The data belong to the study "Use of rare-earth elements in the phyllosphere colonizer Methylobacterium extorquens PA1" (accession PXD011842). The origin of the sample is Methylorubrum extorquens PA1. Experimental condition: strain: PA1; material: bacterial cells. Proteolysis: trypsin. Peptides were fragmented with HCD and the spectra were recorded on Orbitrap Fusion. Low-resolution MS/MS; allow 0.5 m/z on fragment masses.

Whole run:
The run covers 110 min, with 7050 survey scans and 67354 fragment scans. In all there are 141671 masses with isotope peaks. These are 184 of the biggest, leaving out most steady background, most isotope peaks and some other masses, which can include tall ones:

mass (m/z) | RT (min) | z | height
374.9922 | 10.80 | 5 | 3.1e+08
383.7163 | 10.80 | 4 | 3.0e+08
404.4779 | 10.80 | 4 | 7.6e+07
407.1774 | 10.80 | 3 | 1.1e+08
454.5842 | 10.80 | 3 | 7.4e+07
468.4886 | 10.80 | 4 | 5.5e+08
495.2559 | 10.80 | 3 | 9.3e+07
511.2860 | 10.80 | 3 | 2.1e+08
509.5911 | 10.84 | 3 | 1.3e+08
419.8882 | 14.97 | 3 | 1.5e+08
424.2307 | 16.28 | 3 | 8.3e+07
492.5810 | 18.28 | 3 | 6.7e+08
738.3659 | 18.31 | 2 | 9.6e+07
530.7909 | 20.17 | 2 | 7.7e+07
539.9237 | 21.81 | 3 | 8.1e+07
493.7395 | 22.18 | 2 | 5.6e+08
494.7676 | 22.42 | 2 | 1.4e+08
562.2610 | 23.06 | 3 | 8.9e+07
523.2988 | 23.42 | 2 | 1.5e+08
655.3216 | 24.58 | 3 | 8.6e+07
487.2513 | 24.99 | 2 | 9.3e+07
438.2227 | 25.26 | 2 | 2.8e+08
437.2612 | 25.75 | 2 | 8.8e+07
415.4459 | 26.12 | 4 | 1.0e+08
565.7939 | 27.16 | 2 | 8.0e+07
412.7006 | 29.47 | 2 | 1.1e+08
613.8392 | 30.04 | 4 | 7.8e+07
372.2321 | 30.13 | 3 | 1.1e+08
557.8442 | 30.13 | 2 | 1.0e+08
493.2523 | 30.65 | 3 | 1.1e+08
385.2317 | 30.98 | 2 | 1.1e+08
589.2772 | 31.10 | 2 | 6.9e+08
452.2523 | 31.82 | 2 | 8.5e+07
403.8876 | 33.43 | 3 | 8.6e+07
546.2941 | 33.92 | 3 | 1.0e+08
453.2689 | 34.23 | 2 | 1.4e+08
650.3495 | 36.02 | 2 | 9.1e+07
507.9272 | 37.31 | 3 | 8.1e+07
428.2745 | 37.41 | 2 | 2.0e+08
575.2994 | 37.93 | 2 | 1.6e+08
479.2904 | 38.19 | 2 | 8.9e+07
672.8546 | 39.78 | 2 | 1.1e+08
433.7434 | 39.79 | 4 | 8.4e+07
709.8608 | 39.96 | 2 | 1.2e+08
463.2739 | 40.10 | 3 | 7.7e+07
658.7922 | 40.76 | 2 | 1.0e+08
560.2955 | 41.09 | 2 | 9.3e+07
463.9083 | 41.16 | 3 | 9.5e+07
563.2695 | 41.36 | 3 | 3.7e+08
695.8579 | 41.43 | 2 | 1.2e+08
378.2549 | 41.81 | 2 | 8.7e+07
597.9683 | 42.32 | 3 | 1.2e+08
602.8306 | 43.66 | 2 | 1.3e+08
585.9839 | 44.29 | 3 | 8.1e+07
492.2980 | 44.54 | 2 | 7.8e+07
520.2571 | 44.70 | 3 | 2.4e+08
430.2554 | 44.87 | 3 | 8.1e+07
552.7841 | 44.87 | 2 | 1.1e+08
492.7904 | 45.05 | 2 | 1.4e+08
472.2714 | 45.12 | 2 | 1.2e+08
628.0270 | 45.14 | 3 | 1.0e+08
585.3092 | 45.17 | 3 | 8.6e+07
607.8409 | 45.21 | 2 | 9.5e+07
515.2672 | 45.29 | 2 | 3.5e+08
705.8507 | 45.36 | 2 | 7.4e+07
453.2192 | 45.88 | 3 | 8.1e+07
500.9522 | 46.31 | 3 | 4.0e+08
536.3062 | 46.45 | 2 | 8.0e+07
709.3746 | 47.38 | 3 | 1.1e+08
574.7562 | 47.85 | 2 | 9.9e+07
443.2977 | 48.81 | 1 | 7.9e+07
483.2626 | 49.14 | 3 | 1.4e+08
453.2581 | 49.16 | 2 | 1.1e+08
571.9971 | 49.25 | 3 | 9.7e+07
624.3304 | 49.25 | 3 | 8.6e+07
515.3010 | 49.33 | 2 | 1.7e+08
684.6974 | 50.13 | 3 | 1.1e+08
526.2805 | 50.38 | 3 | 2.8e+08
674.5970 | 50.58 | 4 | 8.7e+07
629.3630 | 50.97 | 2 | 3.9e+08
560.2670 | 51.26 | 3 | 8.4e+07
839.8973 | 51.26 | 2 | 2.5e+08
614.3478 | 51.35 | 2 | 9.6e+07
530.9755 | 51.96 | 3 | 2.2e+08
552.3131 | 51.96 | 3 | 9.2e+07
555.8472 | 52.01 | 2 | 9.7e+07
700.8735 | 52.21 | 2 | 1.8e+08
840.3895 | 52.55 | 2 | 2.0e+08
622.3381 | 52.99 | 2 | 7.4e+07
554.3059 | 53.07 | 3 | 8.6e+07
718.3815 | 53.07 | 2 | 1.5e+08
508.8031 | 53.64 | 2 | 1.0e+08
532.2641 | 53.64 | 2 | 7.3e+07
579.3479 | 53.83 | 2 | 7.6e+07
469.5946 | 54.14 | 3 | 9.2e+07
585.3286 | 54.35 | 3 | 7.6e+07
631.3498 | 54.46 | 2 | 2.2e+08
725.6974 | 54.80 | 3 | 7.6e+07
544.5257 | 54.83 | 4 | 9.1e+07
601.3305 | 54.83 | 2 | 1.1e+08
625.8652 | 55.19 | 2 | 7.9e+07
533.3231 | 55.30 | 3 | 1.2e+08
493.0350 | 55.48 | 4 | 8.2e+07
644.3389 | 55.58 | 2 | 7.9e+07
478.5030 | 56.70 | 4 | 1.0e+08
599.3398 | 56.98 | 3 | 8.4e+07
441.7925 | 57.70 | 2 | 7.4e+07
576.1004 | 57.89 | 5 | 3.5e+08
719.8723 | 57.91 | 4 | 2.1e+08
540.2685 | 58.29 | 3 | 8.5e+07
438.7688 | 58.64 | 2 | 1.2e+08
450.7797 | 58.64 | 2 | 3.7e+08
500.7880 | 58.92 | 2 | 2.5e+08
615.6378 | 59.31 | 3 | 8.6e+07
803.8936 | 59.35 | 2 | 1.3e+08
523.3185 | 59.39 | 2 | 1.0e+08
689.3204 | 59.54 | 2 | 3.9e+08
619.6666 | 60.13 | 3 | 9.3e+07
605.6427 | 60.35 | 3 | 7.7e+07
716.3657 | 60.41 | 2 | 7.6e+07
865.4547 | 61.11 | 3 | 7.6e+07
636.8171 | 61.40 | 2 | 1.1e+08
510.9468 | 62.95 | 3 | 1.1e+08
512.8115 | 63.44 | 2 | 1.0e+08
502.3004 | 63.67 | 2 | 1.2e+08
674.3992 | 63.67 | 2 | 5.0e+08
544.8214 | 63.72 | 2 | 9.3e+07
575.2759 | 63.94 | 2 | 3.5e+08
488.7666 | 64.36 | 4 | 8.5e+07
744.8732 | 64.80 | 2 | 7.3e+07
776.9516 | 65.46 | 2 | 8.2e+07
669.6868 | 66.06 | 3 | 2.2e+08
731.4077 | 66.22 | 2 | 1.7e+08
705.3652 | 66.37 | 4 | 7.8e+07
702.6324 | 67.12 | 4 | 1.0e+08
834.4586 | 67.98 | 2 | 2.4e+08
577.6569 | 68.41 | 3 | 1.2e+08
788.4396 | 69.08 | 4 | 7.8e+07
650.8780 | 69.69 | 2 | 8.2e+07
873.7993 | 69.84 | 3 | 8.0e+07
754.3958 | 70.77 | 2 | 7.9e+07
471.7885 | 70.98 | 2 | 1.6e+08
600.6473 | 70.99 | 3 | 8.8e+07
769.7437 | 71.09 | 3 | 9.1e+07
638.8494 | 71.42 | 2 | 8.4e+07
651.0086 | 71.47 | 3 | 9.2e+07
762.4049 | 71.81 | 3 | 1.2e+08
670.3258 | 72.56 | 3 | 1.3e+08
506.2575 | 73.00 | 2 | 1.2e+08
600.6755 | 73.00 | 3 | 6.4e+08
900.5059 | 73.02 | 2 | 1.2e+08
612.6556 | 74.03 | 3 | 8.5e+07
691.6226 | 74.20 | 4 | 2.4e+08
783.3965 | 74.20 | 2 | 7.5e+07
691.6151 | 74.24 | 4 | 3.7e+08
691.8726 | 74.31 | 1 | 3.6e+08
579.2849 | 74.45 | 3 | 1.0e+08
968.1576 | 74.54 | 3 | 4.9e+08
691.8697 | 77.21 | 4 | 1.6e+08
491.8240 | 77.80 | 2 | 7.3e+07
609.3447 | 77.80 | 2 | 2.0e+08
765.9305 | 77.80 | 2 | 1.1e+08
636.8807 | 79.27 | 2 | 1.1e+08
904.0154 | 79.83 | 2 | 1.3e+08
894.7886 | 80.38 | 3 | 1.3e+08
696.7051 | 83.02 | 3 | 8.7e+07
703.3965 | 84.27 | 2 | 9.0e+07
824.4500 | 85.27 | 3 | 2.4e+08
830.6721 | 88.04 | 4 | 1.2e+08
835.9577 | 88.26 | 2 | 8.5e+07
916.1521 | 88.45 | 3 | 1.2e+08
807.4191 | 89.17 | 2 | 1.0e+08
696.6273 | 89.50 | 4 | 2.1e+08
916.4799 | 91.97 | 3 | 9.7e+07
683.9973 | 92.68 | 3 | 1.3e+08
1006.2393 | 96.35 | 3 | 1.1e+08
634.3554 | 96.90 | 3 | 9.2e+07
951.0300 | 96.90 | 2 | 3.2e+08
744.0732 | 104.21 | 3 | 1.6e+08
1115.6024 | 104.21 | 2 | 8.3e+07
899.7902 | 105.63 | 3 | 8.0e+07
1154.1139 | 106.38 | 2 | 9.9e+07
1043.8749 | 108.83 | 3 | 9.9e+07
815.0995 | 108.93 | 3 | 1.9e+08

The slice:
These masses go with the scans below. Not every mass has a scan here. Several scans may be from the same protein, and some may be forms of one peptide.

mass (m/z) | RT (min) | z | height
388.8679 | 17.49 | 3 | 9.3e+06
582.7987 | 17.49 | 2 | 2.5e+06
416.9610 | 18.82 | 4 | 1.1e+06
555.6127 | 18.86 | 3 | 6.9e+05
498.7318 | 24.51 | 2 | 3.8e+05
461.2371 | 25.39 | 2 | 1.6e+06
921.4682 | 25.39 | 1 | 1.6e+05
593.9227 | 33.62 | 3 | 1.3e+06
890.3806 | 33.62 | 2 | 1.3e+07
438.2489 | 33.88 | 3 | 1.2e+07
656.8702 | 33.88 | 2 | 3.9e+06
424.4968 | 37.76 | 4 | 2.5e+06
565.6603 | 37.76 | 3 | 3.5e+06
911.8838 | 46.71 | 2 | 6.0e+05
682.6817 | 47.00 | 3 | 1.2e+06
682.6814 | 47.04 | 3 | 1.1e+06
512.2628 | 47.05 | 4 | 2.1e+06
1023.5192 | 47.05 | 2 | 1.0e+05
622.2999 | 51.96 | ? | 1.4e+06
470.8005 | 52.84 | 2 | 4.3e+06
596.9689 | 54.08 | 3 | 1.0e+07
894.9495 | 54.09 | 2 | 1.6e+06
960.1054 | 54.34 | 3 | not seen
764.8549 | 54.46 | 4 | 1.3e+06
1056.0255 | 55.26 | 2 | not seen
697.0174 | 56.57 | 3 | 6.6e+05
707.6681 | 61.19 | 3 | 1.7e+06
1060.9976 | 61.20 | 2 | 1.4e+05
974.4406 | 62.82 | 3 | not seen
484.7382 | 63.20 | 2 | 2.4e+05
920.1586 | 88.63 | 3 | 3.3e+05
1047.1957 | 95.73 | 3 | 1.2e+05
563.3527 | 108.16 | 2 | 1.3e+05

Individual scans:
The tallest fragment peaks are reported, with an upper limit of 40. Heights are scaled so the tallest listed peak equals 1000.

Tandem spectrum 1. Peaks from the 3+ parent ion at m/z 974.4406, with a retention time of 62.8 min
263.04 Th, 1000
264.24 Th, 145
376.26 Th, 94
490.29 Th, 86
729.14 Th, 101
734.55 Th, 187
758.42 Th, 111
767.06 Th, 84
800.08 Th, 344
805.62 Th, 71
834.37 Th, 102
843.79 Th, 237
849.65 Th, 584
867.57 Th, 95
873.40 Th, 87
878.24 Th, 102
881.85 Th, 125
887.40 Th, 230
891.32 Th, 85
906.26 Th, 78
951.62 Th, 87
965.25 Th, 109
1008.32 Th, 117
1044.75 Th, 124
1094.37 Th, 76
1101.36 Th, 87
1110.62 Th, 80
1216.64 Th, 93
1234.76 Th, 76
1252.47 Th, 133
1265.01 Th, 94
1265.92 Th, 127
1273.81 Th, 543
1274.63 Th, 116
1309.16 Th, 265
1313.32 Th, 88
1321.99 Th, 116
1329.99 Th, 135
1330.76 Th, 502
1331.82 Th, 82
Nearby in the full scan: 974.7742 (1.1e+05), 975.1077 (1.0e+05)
Ranked matches: none found

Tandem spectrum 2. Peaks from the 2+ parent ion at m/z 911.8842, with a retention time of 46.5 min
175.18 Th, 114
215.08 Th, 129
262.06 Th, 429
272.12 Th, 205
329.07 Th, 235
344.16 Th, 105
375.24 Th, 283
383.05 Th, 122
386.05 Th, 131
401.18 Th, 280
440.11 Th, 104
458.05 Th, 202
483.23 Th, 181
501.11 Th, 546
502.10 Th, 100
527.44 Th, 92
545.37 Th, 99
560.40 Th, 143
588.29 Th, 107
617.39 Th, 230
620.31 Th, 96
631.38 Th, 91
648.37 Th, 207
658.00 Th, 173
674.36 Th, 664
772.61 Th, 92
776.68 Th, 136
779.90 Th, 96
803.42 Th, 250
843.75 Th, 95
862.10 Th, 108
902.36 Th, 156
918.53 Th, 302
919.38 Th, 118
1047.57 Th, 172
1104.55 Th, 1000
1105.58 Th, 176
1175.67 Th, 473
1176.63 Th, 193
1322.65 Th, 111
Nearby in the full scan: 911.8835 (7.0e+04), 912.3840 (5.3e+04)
Ranked matches:
  [+43.0058]-GGGGGGDFAGEDEGGGQISR (confidence 90%)
Source protein: Single-stranded DNA-binding protein (Mchl_2518, B7L0Y9, Methylorubrum extorquens)
Assigned peaks:
y1: 175.18
b3: 215.08
y2: 262.06
b4: 272.12
b5: 329.07
y3: 375.24
b6: 386.05
b7-H2O: 483.23
b7: 501.11
b7 13C: 502.10
y5: 560.40
y12++: 588.29
y6: 617.39
a8: 620.31
b8: 648.37
y7: 674.36
y16++: 776.68
y8: 803.42
y19++: 862.10
y9: 918.53
y9 13C: 919.38
y10: 1047.57
y11: 1104.55
y11 13C: 1105.58
y12: 1175.67
y12 13C: 1176.63
y13: 1322.65

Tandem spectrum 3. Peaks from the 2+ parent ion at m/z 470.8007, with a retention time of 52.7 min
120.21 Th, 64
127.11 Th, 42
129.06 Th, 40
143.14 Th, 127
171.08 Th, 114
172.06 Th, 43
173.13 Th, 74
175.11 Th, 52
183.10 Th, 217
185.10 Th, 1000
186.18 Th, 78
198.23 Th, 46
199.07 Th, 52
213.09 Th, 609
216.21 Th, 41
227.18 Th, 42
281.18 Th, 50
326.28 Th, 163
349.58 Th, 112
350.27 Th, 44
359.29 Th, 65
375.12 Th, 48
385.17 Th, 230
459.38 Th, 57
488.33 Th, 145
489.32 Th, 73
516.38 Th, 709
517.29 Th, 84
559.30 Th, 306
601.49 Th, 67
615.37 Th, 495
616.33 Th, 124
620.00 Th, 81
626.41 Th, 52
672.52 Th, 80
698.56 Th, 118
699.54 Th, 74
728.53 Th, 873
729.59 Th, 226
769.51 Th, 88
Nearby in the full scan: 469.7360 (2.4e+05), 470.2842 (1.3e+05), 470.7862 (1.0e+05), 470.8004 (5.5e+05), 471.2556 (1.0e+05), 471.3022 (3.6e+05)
Ranked matches:
  VILVGNLGR (confidence 99%)
Source protein: Single-stranded DNA-binding protein (Mchl_2518, B7L0Y9, Methylorubrum extorquens)
Assigned peaks:
y1: 175.11
a2: 185.10
b2: 213.09
b3: 326.28
y4: 459.38
y5: 516.38
y5 13C: 517.29
y6: 615.37
y6 13C: 616.33
y7: 728.53
y7 13C: 729.59

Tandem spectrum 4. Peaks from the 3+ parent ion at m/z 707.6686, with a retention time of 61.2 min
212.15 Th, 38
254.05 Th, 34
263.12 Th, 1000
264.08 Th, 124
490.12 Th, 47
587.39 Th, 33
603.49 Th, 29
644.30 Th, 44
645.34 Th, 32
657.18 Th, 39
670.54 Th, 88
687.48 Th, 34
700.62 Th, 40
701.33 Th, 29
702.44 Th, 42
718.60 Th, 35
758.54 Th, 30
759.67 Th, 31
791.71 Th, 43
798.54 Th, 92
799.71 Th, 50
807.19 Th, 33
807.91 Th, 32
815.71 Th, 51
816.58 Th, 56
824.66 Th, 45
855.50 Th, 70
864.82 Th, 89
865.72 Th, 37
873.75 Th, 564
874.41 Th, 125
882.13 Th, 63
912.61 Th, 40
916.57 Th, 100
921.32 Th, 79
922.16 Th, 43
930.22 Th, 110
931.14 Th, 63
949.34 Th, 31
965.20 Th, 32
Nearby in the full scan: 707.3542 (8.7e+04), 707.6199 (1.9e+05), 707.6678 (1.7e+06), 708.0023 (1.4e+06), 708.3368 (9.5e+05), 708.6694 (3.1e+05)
Ranked matches:
  RPSSGGGAKPNYDLDDDIPF (confidence 99%)
Source protein: Single-stranded DNA-binding protein (Mchl_2518, B7L0Y9, Methylorubrum extorquens)
Assigned peaks:
y2: 263.12
b13++: 644.30
b8: 670.54
b15++: 758.54
b9: 798.54
b9 13C: 799.71
b17-H2O++ or b17-NH3++: 864.82
b17++: 873.75
b18++: 930.22

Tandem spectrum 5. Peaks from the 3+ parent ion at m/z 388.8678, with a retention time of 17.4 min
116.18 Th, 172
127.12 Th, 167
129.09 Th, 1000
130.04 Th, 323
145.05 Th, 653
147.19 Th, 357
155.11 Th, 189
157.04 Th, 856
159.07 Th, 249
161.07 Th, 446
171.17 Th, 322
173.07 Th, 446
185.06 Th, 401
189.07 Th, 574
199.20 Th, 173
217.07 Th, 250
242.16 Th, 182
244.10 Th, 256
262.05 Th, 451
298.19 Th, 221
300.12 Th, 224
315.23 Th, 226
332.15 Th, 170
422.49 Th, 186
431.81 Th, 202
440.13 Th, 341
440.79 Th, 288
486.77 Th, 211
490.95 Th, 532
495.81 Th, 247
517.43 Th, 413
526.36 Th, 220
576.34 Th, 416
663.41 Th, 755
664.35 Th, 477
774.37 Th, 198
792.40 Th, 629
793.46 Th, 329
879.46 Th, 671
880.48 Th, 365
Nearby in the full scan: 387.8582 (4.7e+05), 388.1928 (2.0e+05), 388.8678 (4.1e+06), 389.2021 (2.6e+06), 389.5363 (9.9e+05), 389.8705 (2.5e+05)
Ranked matches:
  IATSESWKDK (confidence 99%)
Source protein: Single-stranded DNA-binding protein (Mchl_2518, B7L0Y9, Methylorubrum extorquens)
Assigned peaks:
y1-H2O: 129.09
y1: 147.19
Imm-W: 159.07
b2: 185.06
y2-H2O: 244.10
y2: 262.05
y5++: 332.15
y7++: 440.13
y8++: 490.95
y9++: 526.36
y4: 576.34
y5: 663.41
y6-H2O: 774.37
y6: 792.40
y6 13C: 793.46
y7: 879.46
y7 13C: 880.48

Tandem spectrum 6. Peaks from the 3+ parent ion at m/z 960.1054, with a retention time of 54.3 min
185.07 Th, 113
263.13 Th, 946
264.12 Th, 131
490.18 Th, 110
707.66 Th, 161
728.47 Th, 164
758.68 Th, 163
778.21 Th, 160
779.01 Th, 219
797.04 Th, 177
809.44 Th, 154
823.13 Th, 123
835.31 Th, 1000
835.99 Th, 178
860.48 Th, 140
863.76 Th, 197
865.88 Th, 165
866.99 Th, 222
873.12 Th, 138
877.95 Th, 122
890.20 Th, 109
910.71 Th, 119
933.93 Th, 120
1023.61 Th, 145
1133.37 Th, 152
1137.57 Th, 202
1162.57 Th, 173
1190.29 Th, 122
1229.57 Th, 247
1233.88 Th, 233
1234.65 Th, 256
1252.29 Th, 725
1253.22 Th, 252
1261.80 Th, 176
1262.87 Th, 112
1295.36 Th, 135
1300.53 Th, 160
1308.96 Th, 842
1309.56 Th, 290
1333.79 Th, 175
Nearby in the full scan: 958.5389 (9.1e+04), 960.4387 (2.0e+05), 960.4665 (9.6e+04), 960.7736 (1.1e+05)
Against scan 4, this peptide measures about 757.31 Da heavier. The peaks in common include scan 4's y2. Moved by the same mass, divided by the ion's charge: scan 4's b17++ to 1252.29 (b27++ here), b18++ to 1308.96 (b28++ here).
Ranked matches:
  SGGGGGGGDRRPSSGGGAKPNYDLDDDIPF (confidence 60%)
  none of these (confidence 40%)
Source protein: Single-stranded DNA-binding protein (Mchl_2518, B7L0Y9, Methylorubrum extorquens), if the peptide is right
Assigned peaks:
y2: 263.13
b25+++: 758.68
b19++: 778.21
b26+++: 797.04
b27+++: 835.31
b28+++: 873.12
b27++: 1252.29
b28++: 1308.96

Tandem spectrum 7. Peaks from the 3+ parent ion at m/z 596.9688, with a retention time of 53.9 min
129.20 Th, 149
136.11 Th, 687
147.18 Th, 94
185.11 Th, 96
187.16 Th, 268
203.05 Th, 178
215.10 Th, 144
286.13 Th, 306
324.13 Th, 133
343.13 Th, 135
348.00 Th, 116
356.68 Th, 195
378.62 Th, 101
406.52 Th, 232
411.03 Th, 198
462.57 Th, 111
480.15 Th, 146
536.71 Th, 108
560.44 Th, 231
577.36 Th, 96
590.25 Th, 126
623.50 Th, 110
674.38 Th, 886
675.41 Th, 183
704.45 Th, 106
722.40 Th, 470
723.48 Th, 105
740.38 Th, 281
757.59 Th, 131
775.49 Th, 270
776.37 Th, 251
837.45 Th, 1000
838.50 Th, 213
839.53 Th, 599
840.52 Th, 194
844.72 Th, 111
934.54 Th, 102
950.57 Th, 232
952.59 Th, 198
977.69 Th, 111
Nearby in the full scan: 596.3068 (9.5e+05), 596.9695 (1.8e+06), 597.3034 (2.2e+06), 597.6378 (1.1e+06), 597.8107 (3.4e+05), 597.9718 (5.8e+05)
Ranked matches:
  TEWHSVVIYNDNLAK (confidence 99%)
Source protein: Single-stranded DNA-binding protein (Mchl_2518, B7L0Y9, Methylorubrum extorquens)
Assigned peaks:
y1-H2O: 129.20
Imm-Y: 136.11
y1: 147.18
y5: 560.44
y6: 674.38
y6 13C: 675.41
b6-H2O: 722.40
b6-H2O 13C: 723.48
b6: 740.38
y7: 837.45
y7 13C: 838.50
b7: 839.53
b7 13C: 840.52
y14++: 844.72
b8-H2O: 934.54
y8: 950.57
b8: 952.59

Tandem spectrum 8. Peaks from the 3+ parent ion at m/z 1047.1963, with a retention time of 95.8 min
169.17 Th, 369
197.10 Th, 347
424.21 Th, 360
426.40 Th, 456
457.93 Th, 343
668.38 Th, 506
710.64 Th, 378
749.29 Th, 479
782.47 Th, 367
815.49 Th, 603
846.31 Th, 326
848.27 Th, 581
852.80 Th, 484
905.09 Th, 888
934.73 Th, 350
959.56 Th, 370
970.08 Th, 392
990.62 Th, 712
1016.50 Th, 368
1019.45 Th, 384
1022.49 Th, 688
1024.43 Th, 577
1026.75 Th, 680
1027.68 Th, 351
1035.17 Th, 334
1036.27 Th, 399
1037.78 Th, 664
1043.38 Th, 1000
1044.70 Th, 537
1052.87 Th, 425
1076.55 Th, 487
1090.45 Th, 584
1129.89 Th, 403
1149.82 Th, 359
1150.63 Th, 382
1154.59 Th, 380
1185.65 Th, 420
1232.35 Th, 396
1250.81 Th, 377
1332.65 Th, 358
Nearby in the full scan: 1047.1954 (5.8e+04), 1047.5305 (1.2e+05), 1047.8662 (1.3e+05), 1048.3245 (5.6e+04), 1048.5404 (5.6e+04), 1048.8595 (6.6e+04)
Ranked matches:
  AAAADRQPALALTDTNNLFGALEFSEYAAK (confidence 90%)
Source protein: DNA polymerase III subunit alpha (dnaE, A0AAX3WHV2, Methylorubrum extorquens)
Assigned peaks:
y6: 668.38
y7: 815.49
b17++: 848.27
y19++: 1052.87
b12: 1149.82
y11: 1185.65
b13: 1250.81
y12: 1332.65

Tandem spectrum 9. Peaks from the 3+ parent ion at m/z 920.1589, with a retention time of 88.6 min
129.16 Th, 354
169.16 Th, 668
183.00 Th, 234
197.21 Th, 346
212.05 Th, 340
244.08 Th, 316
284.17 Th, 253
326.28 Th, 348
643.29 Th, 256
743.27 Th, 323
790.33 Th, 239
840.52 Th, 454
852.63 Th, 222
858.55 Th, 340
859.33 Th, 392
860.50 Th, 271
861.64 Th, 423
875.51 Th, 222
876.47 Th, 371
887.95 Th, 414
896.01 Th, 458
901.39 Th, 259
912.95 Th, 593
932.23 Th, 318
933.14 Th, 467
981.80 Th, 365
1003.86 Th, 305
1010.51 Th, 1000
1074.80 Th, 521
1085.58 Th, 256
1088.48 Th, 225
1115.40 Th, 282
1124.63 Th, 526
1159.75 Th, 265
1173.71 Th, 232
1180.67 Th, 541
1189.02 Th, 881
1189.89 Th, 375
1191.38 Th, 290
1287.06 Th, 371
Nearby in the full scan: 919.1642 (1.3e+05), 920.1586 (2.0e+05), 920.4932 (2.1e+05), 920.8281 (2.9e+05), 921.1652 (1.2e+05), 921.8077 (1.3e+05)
Ranked matches:
  VSPVEVEGVLAGHPDIAEVGVTELSVR (confidence 90%)
Source protein: AMP-binding protein (KEC54_01480, A0AAX3WIE2, Methylorubrum extorquens)
Assigned peaks:
b2-H2O: 169.16
b3: 284.17
y14++: 743.27
y25+++: 858.55
y17++: 875.51
y18++: 932.23
y19++: 981.80
y20++: 1010.51
y21++: 1074.80
y10: 1088.48
y22-H2O++ or y22-NH3++: 1115.40
y11: 1159.75
y23++: 1189.02
y25++: 1287.06

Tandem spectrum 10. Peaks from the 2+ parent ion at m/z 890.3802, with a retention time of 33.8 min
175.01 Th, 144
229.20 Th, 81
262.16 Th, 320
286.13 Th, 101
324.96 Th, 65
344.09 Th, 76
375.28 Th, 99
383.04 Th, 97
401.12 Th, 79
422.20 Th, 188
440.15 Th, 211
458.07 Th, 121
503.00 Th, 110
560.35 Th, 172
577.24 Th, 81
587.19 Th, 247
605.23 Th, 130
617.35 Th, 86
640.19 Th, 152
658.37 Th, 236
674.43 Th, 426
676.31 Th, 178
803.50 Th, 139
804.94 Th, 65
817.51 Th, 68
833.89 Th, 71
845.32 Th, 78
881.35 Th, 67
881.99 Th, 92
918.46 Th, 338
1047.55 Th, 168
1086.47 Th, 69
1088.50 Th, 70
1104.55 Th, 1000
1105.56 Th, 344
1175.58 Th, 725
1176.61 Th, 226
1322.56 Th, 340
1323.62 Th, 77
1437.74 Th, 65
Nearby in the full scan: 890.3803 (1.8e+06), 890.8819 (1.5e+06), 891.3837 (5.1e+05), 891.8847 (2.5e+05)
Compared with scan 2, this peptide measures about 43.01 Da lighter. Recurring here: scan 2's y6, y7, y8, y9, y10, y11, y12 and y13. Moved by the same mass: that scan's b4 to 229.20, b5 to 286.13, b7 to 458.07, b8 to 605.23.
Ranked matches:
  GGGGGGDFAGEDEGGGQISR (confidence 99%)
Source protein: Single-stranded DNA-binding protein (Mchl_2518, B7L0Y9, Methylorubrum extorquens)
Assigned peaks:
y1: 175.01
b4: 229.20
y2: 262.16
b5: 286.13
y3: 375.28
b7-H2O: 440.15
b7: 458.07
y5: 560.35
a8: 577.24
b8-H2O: 587.19
b8: 605.23
y6: 617.35
b9-H2O: 658.37
y7: 674.43
b9: 676.31
y8: 803.50
y17++: 804.94
b11-NH3: 845.32
precursor-H2O++: 881.35
y9: 918.46
y10: 1047.55
y11-H2O: 1086.47
b13-H2O: 1088.50
y11: 1104.55
y11 13C: 1105.56
y12: 1175.58
y12 13C: 1176.61
y13: 1322.56
y13 13C: 1323.62
y14: 1437.74

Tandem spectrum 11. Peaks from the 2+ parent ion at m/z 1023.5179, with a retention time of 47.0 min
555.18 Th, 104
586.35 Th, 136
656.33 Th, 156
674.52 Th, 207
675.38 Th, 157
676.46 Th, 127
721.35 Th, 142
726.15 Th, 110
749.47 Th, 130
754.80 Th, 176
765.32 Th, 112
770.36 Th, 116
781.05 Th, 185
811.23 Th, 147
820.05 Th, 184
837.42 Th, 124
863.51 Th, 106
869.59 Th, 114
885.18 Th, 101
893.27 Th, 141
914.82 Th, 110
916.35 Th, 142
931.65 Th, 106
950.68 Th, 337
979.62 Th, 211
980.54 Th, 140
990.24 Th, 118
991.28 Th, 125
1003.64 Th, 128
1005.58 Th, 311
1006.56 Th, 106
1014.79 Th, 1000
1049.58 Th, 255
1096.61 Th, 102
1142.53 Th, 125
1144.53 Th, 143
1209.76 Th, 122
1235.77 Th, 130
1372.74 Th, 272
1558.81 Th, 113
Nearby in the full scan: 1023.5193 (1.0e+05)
Compared with scan 7, the neutral mass is about 257.14 Da heavier. Shared peaks include scan 7's y7 and y8. Moved by the same mass: that scan's b7 to 1096.61 (b9 here), b8 to 1209.76 (b10 here).
Ranked matches:
  EKTEWHSVVIYNDNLAK (confidence 99%)
Source protein: Single-stranded DNA-binding protein (Mchl_2518, B7L0Y9, Methylorubrum extorquens)
Assigned peaks:
b5-H2O or y6-H2O: 656.33
y6 or b5: 674.52
b6: 811.23
y7: 837.42
y8: 950.68
b8-H2O: 979.62
precursor-H2O++: 1014.79
y9: 1049.58
b9: 1096.61
b10: 1209.76
y11: 1235.77
y12 or b11: 1372.74
y13: 1558.81

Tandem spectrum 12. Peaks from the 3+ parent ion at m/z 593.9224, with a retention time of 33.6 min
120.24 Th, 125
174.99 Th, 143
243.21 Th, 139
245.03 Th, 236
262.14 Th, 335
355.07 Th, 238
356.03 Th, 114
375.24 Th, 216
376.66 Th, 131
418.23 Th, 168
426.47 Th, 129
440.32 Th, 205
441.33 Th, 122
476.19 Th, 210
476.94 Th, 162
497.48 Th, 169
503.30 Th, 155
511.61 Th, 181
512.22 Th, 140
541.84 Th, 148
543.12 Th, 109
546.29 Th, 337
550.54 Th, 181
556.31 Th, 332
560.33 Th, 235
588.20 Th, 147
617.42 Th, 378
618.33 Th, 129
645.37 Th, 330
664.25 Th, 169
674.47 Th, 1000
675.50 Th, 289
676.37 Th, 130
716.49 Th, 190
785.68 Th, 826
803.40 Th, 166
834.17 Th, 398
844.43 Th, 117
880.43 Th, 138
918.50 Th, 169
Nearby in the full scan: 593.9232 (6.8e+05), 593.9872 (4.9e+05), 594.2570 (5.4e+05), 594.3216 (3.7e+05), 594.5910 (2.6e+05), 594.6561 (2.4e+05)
Same neutral mass as scan 10, in a different charge state and at about the same time. Shared peaks include scan 10's y1, y2, y3, y5, y6, y7, y8 and y9.
Ranked matches:
  GGGGGGDFAGEDEGGGQISR (confidence 99%)
Source protein: Single-stranded DNA-binding protein (Mchl_2518, B7L0Y9, Methylorubrum extorquens)
Assigned peaks:
Imm-F: 120.24
y1: 174.99
y2: 262.14
y3: 375.24
y4: 503.30
y5: 560.33
y6: 617.42
y6 13C: 618.33
y7: 674.47
y7 13C: 675.50
y8: 803.40
y9: 918.50

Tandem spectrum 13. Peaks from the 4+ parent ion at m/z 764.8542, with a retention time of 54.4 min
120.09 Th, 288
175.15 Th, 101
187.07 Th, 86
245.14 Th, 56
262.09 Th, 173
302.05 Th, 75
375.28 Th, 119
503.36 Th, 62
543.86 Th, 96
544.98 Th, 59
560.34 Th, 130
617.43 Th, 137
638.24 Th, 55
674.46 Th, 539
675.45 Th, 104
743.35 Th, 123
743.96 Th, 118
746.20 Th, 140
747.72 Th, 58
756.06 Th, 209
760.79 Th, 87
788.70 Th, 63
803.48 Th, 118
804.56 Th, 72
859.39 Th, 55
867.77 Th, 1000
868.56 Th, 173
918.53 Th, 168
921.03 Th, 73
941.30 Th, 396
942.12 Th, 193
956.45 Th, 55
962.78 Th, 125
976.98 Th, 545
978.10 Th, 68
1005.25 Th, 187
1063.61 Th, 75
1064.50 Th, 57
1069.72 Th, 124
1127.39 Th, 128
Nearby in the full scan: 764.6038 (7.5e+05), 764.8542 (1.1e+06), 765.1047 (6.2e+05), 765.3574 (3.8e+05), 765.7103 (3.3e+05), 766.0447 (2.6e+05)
Ranked matches:
  FRGEMTILDGRGGGGGGDFAGEDEGGGQISR at M+1 (confidence 80%)
  none of these (confidence 20%)
Source protein: Single-stranded DNA-binding protein (Mchl_2518, B7L0Y9, Methylorubrum extorquens), if the peptide is right
Assigned peaks:
Imm-F: 120.09
y1: 175.15
y2-NH3: 245.14
y2: 262.09
y3: 375.28
y4: 503.36
y5: 560.34
y6: 617.43
y7: 674.46
y7 13C: 675.45
b15-H2O++: 743.96
y15++: 747.72
y8: 803.48
y8 13C: 804.56
b18++: 867.77
y9: 918.53
b19++: 941.30
b21++: 1005.25
b9: 1063.61
b9 13C: 1064.50
b22++: 1069.72
b23++: 1127.39

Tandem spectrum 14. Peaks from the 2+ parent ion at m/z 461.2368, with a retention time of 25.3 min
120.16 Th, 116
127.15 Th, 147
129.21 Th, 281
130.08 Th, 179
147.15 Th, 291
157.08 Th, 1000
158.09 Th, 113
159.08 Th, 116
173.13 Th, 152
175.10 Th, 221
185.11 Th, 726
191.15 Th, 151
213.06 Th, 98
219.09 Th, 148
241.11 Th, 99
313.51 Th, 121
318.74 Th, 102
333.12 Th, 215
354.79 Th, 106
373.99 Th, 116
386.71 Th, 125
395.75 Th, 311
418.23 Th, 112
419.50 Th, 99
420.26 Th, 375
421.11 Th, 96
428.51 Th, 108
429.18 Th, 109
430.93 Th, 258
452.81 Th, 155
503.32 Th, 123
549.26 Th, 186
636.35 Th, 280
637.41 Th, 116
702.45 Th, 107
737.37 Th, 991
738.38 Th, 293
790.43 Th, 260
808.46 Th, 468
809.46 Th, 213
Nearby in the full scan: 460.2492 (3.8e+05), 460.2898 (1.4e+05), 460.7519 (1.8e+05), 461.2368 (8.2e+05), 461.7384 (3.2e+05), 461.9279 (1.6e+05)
Against scan 5, this peptide measures about 243.12 Da lighter. Shared peaks include scan 5's b2 and y1. Shifted by that mass, divided by the ion's charge: scan 5's y4 to 333.12 (y2 here), y5 to 420.26 (y3 here), y6 to 549.26 (y4 here), y7 to 636.35 (y5 here), y7++ to 318.74 (y5++ here).
Ranked matches:
  IATSESWK (confidence 99%)
Source protein: Single-stranded DNA-binding protein (Mchl_2518, B7L0Y9, Methylorubrum extorquens)
Assigned peaks:
y1-H2O: 129.21
y1: 147.15
a2: 157.08
Imm-W: 159.08
b2: 185.11
y5++: 318.74
y2: 333.12
y7-H2O++: 395.75
y3: 420.26
y3 13C: 421.11
y4: 549.26
y5: 636.35
y5 13C: 637.41
y6: 737.37
y6 13C: 738.38
y7-H2O: 790.43
y7: 808.46
y7 13C: 809.46

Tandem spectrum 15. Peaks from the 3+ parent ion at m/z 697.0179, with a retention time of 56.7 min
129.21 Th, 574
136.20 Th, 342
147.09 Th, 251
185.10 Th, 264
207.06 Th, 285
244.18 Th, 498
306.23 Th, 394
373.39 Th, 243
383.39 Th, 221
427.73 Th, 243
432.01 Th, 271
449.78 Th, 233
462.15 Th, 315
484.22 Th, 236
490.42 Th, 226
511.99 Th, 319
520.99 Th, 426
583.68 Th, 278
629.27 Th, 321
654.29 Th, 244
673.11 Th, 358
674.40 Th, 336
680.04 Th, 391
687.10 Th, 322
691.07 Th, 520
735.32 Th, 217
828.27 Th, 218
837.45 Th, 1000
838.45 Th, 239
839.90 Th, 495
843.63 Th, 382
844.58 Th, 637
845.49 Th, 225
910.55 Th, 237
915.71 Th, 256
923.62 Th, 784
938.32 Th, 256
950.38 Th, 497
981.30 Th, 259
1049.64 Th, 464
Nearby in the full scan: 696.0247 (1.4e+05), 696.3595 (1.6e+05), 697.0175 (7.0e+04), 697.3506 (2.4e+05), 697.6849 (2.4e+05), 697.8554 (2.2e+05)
Compared with scan 11, the neutral mass is about 43.01 Da heavier. The peaks in common include scan 11's y7, y8 and y9.
Ranked matches:
  EK[+43.0058]TEWHSVVIYNDNLAK (confidence 60%)
  [+43.0058]-EKTEWHSVVIYNDNLAK (confidence 15%)
  none of these (confidence 25%)
Source protein: Single-stranded DNA-binding protein (Mchl_2518, B7L0Y9, Methylorubrum extorquens), if the peptide is right
Assigned peaks (first sequence):
y1-H2O: 129.21
Imm-Y: 136.20
y1: 147.09
b6++: 427.73
b8-H2O++: 511.99
b8++: 520.99
y16+++: 654.29
y6: 674.40
y12++: 687.10
precursor-H2O+++: 691.07
y7: 837.45
y7 13C: 838.45
y14++: 844.58
y8: 950.38
y9: 1049.64

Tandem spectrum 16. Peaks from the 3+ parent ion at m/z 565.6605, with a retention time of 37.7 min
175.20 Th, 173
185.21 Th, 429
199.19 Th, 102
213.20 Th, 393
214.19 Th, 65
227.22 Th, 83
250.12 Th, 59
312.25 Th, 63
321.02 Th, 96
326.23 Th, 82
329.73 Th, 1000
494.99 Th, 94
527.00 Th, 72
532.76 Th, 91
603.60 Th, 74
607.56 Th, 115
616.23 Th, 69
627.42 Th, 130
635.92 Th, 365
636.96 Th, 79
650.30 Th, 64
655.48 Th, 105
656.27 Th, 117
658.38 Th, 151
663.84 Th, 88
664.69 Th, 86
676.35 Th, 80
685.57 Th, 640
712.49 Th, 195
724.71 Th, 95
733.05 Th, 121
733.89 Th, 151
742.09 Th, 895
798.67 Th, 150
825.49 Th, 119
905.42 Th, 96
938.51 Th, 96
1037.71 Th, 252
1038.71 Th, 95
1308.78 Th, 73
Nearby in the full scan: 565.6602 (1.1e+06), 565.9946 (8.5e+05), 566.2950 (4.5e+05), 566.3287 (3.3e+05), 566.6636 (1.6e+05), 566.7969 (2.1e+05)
Relative to scan 3, the neutral mass is about 754.37 Da heavier. The peaks in common include that scan's b2, b3 and y1.
Ranked matches:
  VILVGNLGRDPETRR (confidence 99%)
Source protein: Single-stranded DNA-binding protein (Mchl_2518, B7L0Y9, Methylorubrum extorquens)
Assigned peaks:
y1: 175.20
a2: 185.21
b2: 213.20
b3: 326.23
y8+++ or y5++: 329.73
y13+++: 494.99
y14+++: 532.76
y10++: 607.56
y11++: 635.92
y5: 658.38
y12-H2O++: 676.35
y12++: 685.57
y13-H2O++: 733.05
y13++: 742.09
y14++: 798.67
b10: 1037.71
b10 13C: 1038.71

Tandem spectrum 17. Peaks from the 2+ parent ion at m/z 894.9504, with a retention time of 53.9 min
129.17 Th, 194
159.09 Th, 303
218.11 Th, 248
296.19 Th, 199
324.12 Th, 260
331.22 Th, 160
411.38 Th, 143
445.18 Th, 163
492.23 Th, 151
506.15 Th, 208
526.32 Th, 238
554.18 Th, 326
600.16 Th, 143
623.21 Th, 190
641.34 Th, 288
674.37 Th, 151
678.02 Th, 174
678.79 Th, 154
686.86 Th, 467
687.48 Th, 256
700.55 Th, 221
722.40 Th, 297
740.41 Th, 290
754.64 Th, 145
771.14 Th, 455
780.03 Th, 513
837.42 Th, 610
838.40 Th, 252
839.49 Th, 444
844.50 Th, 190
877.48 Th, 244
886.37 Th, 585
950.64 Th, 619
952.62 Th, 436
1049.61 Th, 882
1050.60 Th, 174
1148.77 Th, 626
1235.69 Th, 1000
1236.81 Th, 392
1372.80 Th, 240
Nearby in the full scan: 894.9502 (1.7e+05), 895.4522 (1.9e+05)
Same neutral mass as scan 7, at another charge and at about the same time. Shared peaks include that scan's b6, b7, b8, y6, y7, y8 and y14++.
Ranked matches:
  TEWHSVVIYNDNLAK (confidence 99%)
Source protein: Single-stranded DNA-binding protein (Mchl_2518, B7L0Y9, Methylorubrum extorquens)
Assigned peaks:
y1-H2O: 129.17
Imm-W: 159.09
y2: 218.11
y3: 331.22
y4: 445.18
a4: 526.32
b4: 554.18
b5-H2O: 623.21
b5: 641.34
y6: 674.37
y12-H2O++: 678.02
y12++: 686.86
b6-H2O: 722.40
b6: 740.41
y13-H2O++: 771.14
y13++: 780.03
y7: 837.42
y7 13C: 838.40
b7: 839.49
y14++: 844.50
precursor-H2O++: 886.37
y8: 950.64
b8: 952.62
y9: 1049.61
y9 13C: 1050.60
y10: 1148.77
y11: 1235.69
y11 13C: 1236.81
y12: 1372.80

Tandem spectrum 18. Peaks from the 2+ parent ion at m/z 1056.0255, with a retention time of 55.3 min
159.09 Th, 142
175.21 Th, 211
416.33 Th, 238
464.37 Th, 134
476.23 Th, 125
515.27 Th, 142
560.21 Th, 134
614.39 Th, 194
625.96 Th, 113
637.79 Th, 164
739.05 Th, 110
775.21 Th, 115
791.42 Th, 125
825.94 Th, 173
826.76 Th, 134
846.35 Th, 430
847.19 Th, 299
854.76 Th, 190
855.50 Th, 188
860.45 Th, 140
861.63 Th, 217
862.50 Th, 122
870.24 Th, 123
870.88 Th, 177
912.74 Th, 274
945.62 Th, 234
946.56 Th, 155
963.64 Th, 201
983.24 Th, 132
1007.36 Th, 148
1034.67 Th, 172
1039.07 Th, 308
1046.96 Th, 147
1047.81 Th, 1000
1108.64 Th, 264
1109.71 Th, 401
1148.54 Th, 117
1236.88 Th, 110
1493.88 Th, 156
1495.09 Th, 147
Ranked matches:
  WTDQSGAEKYTTEVVLQR (confidence 99%)
Source protein: Single-stranded DNA-binding protein (Mchl_2518, B7L0Y9, Methylorubrum extorquens)
Assigned peaks:
y1: 175.21
y3: 416.33
y4: 515.27
y5: 614.39
y15-H2O++: 846.35
y16++: 912.74
y8: 945.62
y8 13C: 946.56
precursor-H2O++: 1046.96
y9: 1108.64
b10-H2O: 1148.54
y10: 1236.88
y13: 1493.88

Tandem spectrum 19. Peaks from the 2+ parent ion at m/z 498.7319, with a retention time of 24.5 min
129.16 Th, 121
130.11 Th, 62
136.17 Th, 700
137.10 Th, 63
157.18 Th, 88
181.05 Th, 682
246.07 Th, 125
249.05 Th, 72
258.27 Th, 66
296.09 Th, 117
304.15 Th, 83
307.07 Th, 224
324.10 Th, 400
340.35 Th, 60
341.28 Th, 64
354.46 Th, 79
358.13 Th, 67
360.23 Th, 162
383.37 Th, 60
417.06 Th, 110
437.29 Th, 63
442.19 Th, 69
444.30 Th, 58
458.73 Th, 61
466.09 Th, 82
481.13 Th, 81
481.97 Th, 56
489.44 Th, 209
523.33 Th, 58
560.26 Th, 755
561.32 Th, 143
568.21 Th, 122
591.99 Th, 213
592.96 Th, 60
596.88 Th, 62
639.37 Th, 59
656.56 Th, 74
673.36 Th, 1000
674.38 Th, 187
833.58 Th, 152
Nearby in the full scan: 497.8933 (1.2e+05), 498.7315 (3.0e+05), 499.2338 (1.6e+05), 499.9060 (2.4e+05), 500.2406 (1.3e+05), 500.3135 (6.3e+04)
Ranked matches:
  YC[+57.0215]LAENAR (confidence 99%)
Source protein: AMP-binding protein (KEC54_01480, A0AAX3WIE2, Methylorubrum extorquens)
Assigned peaks:
y1-H2O: 157.18
y2: 246.07
a2: 296.09
b2-NH3: 307.07
b2: 324.10
y3: 360.23
y7++: 417.06
b3: 437.29
y5: 560.26
y5 13C: 561.32
y6: 673.36
y6 13C: 674.38
y7: 833.58

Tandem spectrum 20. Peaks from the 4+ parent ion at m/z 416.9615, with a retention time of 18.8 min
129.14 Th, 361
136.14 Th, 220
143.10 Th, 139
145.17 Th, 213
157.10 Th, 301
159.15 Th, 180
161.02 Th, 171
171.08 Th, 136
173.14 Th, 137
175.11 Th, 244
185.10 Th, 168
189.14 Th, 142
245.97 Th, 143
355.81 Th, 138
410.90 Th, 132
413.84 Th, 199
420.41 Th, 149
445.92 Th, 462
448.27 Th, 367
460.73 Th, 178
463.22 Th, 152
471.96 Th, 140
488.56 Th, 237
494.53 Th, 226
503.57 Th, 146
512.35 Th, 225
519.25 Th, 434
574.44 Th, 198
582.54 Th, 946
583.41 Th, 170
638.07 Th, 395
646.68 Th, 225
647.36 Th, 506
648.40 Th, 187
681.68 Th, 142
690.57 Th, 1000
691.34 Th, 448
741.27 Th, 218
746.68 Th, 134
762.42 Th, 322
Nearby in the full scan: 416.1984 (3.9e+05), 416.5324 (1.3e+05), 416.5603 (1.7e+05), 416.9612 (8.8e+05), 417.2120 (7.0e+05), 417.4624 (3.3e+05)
Relative to scan 5, this peptide measures about 500.24 Da heavier. Recurring here: that scan's b2. Shifted by that mass, divided by the ion's charge: that scan's y1 to 647.36 (y6 here), y2 to 762.42 (y7 here), y5++ to 582.54 (y10++ here), y7++ to 690.57 (y12++ here).
Ranked matches:
  IATSESWKDKASGER (confidence 99%)
Source protein: Single-stranded DNA-binding protein (Mchl_2518, B7L0Y9, Methylorubrum extorquens)
Assigned peaks:
a2 or y1-H2O: 157.10
Imm-W: 159.15
y1: 175.11
b2: 185.10
y8++: 445.92
y4: 448.27
y12+++: 460.73
y13+++: 494.53
y5: 519.25
y10++: 582.54
y11++: 646.68
y6: 647.36
y6 13C: 648.40
y12++: 690.57
y7: 762.42

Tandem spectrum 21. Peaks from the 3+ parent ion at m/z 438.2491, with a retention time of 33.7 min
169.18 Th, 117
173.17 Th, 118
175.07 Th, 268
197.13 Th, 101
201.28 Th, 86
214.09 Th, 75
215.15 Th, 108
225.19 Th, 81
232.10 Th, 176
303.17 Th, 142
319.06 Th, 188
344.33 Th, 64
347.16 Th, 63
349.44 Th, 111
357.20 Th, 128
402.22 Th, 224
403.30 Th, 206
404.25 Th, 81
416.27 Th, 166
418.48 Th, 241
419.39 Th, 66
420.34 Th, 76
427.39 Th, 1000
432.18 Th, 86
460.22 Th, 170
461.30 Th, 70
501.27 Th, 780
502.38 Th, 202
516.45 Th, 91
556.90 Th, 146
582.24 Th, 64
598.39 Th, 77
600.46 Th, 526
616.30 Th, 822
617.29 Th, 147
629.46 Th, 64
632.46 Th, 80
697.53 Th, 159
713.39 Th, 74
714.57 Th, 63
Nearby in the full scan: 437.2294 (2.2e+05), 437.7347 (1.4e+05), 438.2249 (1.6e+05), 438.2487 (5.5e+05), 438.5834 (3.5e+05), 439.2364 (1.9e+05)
Ranked matches:
  RLSSGDPVVNLR (confidence 99%)
Source protein: Single-stranded DNA-binding protein (Mchl_2518, B7L0Y9, Methylorubrum extorquens)
Assigned peaks:
y1: 175.07
y6++: 349.44
b3 or b7++: 357.20
y3: 402.22
a4: 416.27
y4 or b5: 501.27
y5: 600.46
b6: 616.30
b6 13C: 617.29
y6: 697.53
b7: 713.39

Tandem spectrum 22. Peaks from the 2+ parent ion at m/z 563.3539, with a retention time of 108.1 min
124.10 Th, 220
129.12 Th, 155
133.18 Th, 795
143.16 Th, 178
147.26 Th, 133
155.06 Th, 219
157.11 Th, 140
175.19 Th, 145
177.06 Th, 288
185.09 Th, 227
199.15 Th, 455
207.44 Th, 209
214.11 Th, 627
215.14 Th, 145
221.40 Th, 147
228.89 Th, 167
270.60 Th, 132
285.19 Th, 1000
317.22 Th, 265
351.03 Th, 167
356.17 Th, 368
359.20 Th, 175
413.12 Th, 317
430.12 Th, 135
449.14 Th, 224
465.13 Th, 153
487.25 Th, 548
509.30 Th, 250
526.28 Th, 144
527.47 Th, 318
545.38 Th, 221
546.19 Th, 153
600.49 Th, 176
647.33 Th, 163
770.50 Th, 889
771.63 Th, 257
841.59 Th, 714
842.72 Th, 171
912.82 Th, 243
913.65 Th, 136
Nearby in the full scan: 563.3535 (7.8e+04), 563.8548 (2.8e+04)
Ranked matches:
  [+43.0058]-GIAAGLLGLGLK (confidence 85%)
  none of these (confidence 15%)
Source protein: AMP-binding protein (KEC54_01480, A0AAX3WIE2, Methylorubrum extorquens)
Assigned peaks:
y1-H2O: 129.12
b2: 214.11
b3: 285.19
y3: 317.22
b4: 356.17
b5: 413.12
y5: 487.25
b6: 526.28
y6: 600.49
y8: 770.50
y8 13C: 771.63
y9: 841.59
y9 13C: 842.72

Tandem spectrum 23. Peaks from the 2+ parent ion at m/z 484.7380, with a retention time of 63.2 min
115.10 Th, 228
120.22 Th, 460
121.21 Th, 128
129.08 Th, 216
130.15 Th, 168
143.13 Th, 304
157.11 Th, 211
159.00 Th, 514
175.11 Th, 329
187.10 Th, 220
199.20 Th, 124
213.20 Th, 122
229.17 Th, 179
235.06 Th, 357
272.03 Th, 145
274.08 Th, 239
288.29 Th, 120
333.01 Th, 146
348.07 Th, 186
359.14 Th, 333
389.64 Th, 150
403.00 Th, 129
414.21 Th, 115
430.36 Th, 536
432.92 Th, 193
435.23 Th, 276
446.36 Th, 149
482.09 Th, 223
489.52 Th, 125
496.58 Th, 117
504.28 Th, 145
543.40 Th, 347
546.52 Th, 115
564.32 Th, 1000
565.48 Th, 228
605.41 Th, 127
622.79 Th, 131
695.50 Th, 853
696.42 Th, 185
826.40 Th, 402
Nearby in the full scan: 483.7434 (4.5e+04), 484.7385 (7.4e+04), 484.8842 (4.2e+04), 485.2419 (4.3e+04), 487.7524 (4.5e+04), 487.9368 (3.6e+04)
Ranked matches:
  AAMMELFR (confidence 99%)
Source protein: DNA polymerase III subunit alpha (dnaE, A0AAX3WHV2, Methylorubrum extorquens)
Assigned peaks:
a2: 115.10
Imm-F: 120.22
b2: 143.13
y1-H2O: 157.11
y1: 175.11
b3: 274.08
y3: 435.23
y4: 564.32
y4 13C: 565.48
y5: 695.50
y5 13C: 696.42
y6: 826.40

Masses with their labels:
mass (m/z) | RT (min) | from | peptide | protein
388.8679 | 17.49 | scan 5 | IATSESWKDK | Single-stranded DNA-binding protein (B7L0Y9)
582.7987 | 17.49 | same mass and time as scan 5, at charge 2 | IATSESWKDK | Single-stranded DNA-binding protein (B7L0Y9)
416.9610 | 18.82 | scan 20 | IATSESWKDKASGER | Single-stranded DNA-binding protein (B7L0Y9)
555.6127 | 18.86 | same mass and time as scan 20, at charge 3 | IATSESWKDKASGER | Single-stranded DNA-binding protein (B7L0Y9)
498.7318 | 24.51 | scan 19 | YC[+57.0215]LAENAR | AMP-binding protein (A0AAX3WIE2)
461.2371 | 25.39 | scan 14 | IATSESWK | Single-stranded DNA-binding protein (B7L0Y9)
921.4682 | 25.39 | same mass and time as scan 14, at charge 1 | IATSESWK | Single-stranded DNA-binding protein (B7L0Y9)
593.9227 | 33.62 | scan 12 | GGGGGGDFAGEDEGGGQISR | Single-stranded DNA-binding protein (B7L0Y9)
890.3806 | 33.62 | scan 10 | GGGGGGDFAGEDEGGGQISR | Single-stranded DNA-binding protein (B7L0Y9)
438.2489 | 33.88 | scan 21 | RLSSGDPVVNLR | Single-stranded DNA-binding protein (B7L0Y9)
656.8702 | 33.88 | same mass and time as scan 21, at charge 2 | RLSSGDPVVNLR | Single-stranded DNA-binding protein (B7L0Y9)
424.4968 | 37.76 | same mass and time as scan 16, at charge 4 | VILVGNLGRDPETRR | Single-stranded DNA-binding protein (B7L0Y9)
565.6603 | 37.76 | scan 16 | VILVGNLGRDPETRR | Single-stranded DNA-binding protein (B7L0Y9)
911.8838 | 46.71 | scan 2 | [+43.0058]-GGGGGGDFAGEDEGGGQISR | Single-stranded DNA-binding protein (B7L0Y9)
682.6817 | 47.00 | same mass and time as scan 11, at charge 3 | EKTEWHSVVIYNDNLAK | Single-stranded DNA-binding protein (B7L0Y9)
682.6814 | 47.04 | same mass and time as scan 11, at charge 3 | EKTEWHSVVIYNDNLAK | Single-stranded DNA-binding protein (B7L0Y9)
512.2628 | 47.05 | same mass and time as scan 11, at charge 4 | EKTEWHSVVIYNDNLAK | Single-stranded DNA-binding protein (B7L0Y9)
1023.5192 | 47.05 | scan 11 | EKTEWHSVVIYNDNLAK | Single-stranded DNA-binding protein (B7L0Y9)
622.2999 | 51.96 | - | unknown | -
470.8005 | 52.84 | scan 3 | VILVGNLGR | Single-stranded DNA-binding protein (B7L0Y9)
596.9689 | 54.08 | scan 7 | TEWHSVVIYNDNLAK | Single-stranded DNA-binding protein (B7L0Y9)
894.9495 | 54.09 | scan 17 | TEWHSVVIYNDNLAK | Single-stranded DNA-binding protein (B7L0Y9)
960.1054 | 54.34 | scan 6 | SGGGGGGGDRRPSSGGGAKPNYDLDDDIPF (uncertain) | Single-stranded DNA-binding protein (B7L0Y9), if the peptide is right
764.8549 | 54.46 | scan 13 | FRGEMTILDGRGGGGGGDFAGEDEGGGQISR at M+1 (uncertain) | Single-stranded DNA-binding protein (B7L0Y9), if the peptide is right
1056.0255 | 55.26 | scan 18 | WTDQSGAEKYTTEVVLQR | Single-stranded DNA-binding protein (B7L0Y9)
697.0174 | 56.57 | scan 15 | EK[+43.0058]TEWHSVVIYNDNLAK (uncertain) | Single-stranded DNA-binding protein (B7L0Y9), if the peptide is right
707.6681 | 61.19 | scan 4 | RPSSGGGAKPNYDLDDDIPF | Single-stranded DNA-binding protein (B7L0Y9)
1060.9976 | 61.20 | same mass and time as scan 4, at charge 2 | RPSSGGGAKPNYDLDDDIPF | Single-stranded DNA-binding protein (B7L0Y9)
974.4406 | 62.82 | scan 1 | unknown | -
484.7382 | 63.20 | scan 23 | AAMMELFR | dnaE
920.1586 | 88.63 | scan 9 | VSPVEVEGVLAGHPDIAEVGVTELSVR | AMP-binding protein (A0AAX3WIE2)
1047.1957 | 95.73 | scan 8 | AAAADRQPALALTDTNNLFGALEFSEYAAK | dnaE
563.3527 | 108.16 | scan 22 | [+43.0058]-GIAAGLLGLGLK | AMP-binding protein (A0AAX3WIE2)

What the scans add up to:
- Scans 2, 3, 4, 5, 7, 10, 11, 12, 14, 16, 17, 18, 20 and 21: 11 peptides of Single-stranded DNA-binding protein (Mchl_2518, B7L0Y9, Methylorubrum extorquens). These scans cover residues 8-48, 50-66, 89-106, 118-137 and 170-189 of its 189 residues. Scans 6, 13 and 15 may belong here too.
- Scans 8 and 23: 2 peptides of DNA polymerase III subunit alpha (dnaE, A0AAX3WHV2, Methylorubrum extorquens). These scans cover residues 34-63 and 255-262 of its 1173 residues.
- Scans 9, 19 and 22: 3 peptides of AMP-binding protein (KEC54_01480, A0AAX3WIE2, Methylorubrum extorquens). These scans cover residues 18-25, 56-67 and 420-446 of its 510 residues.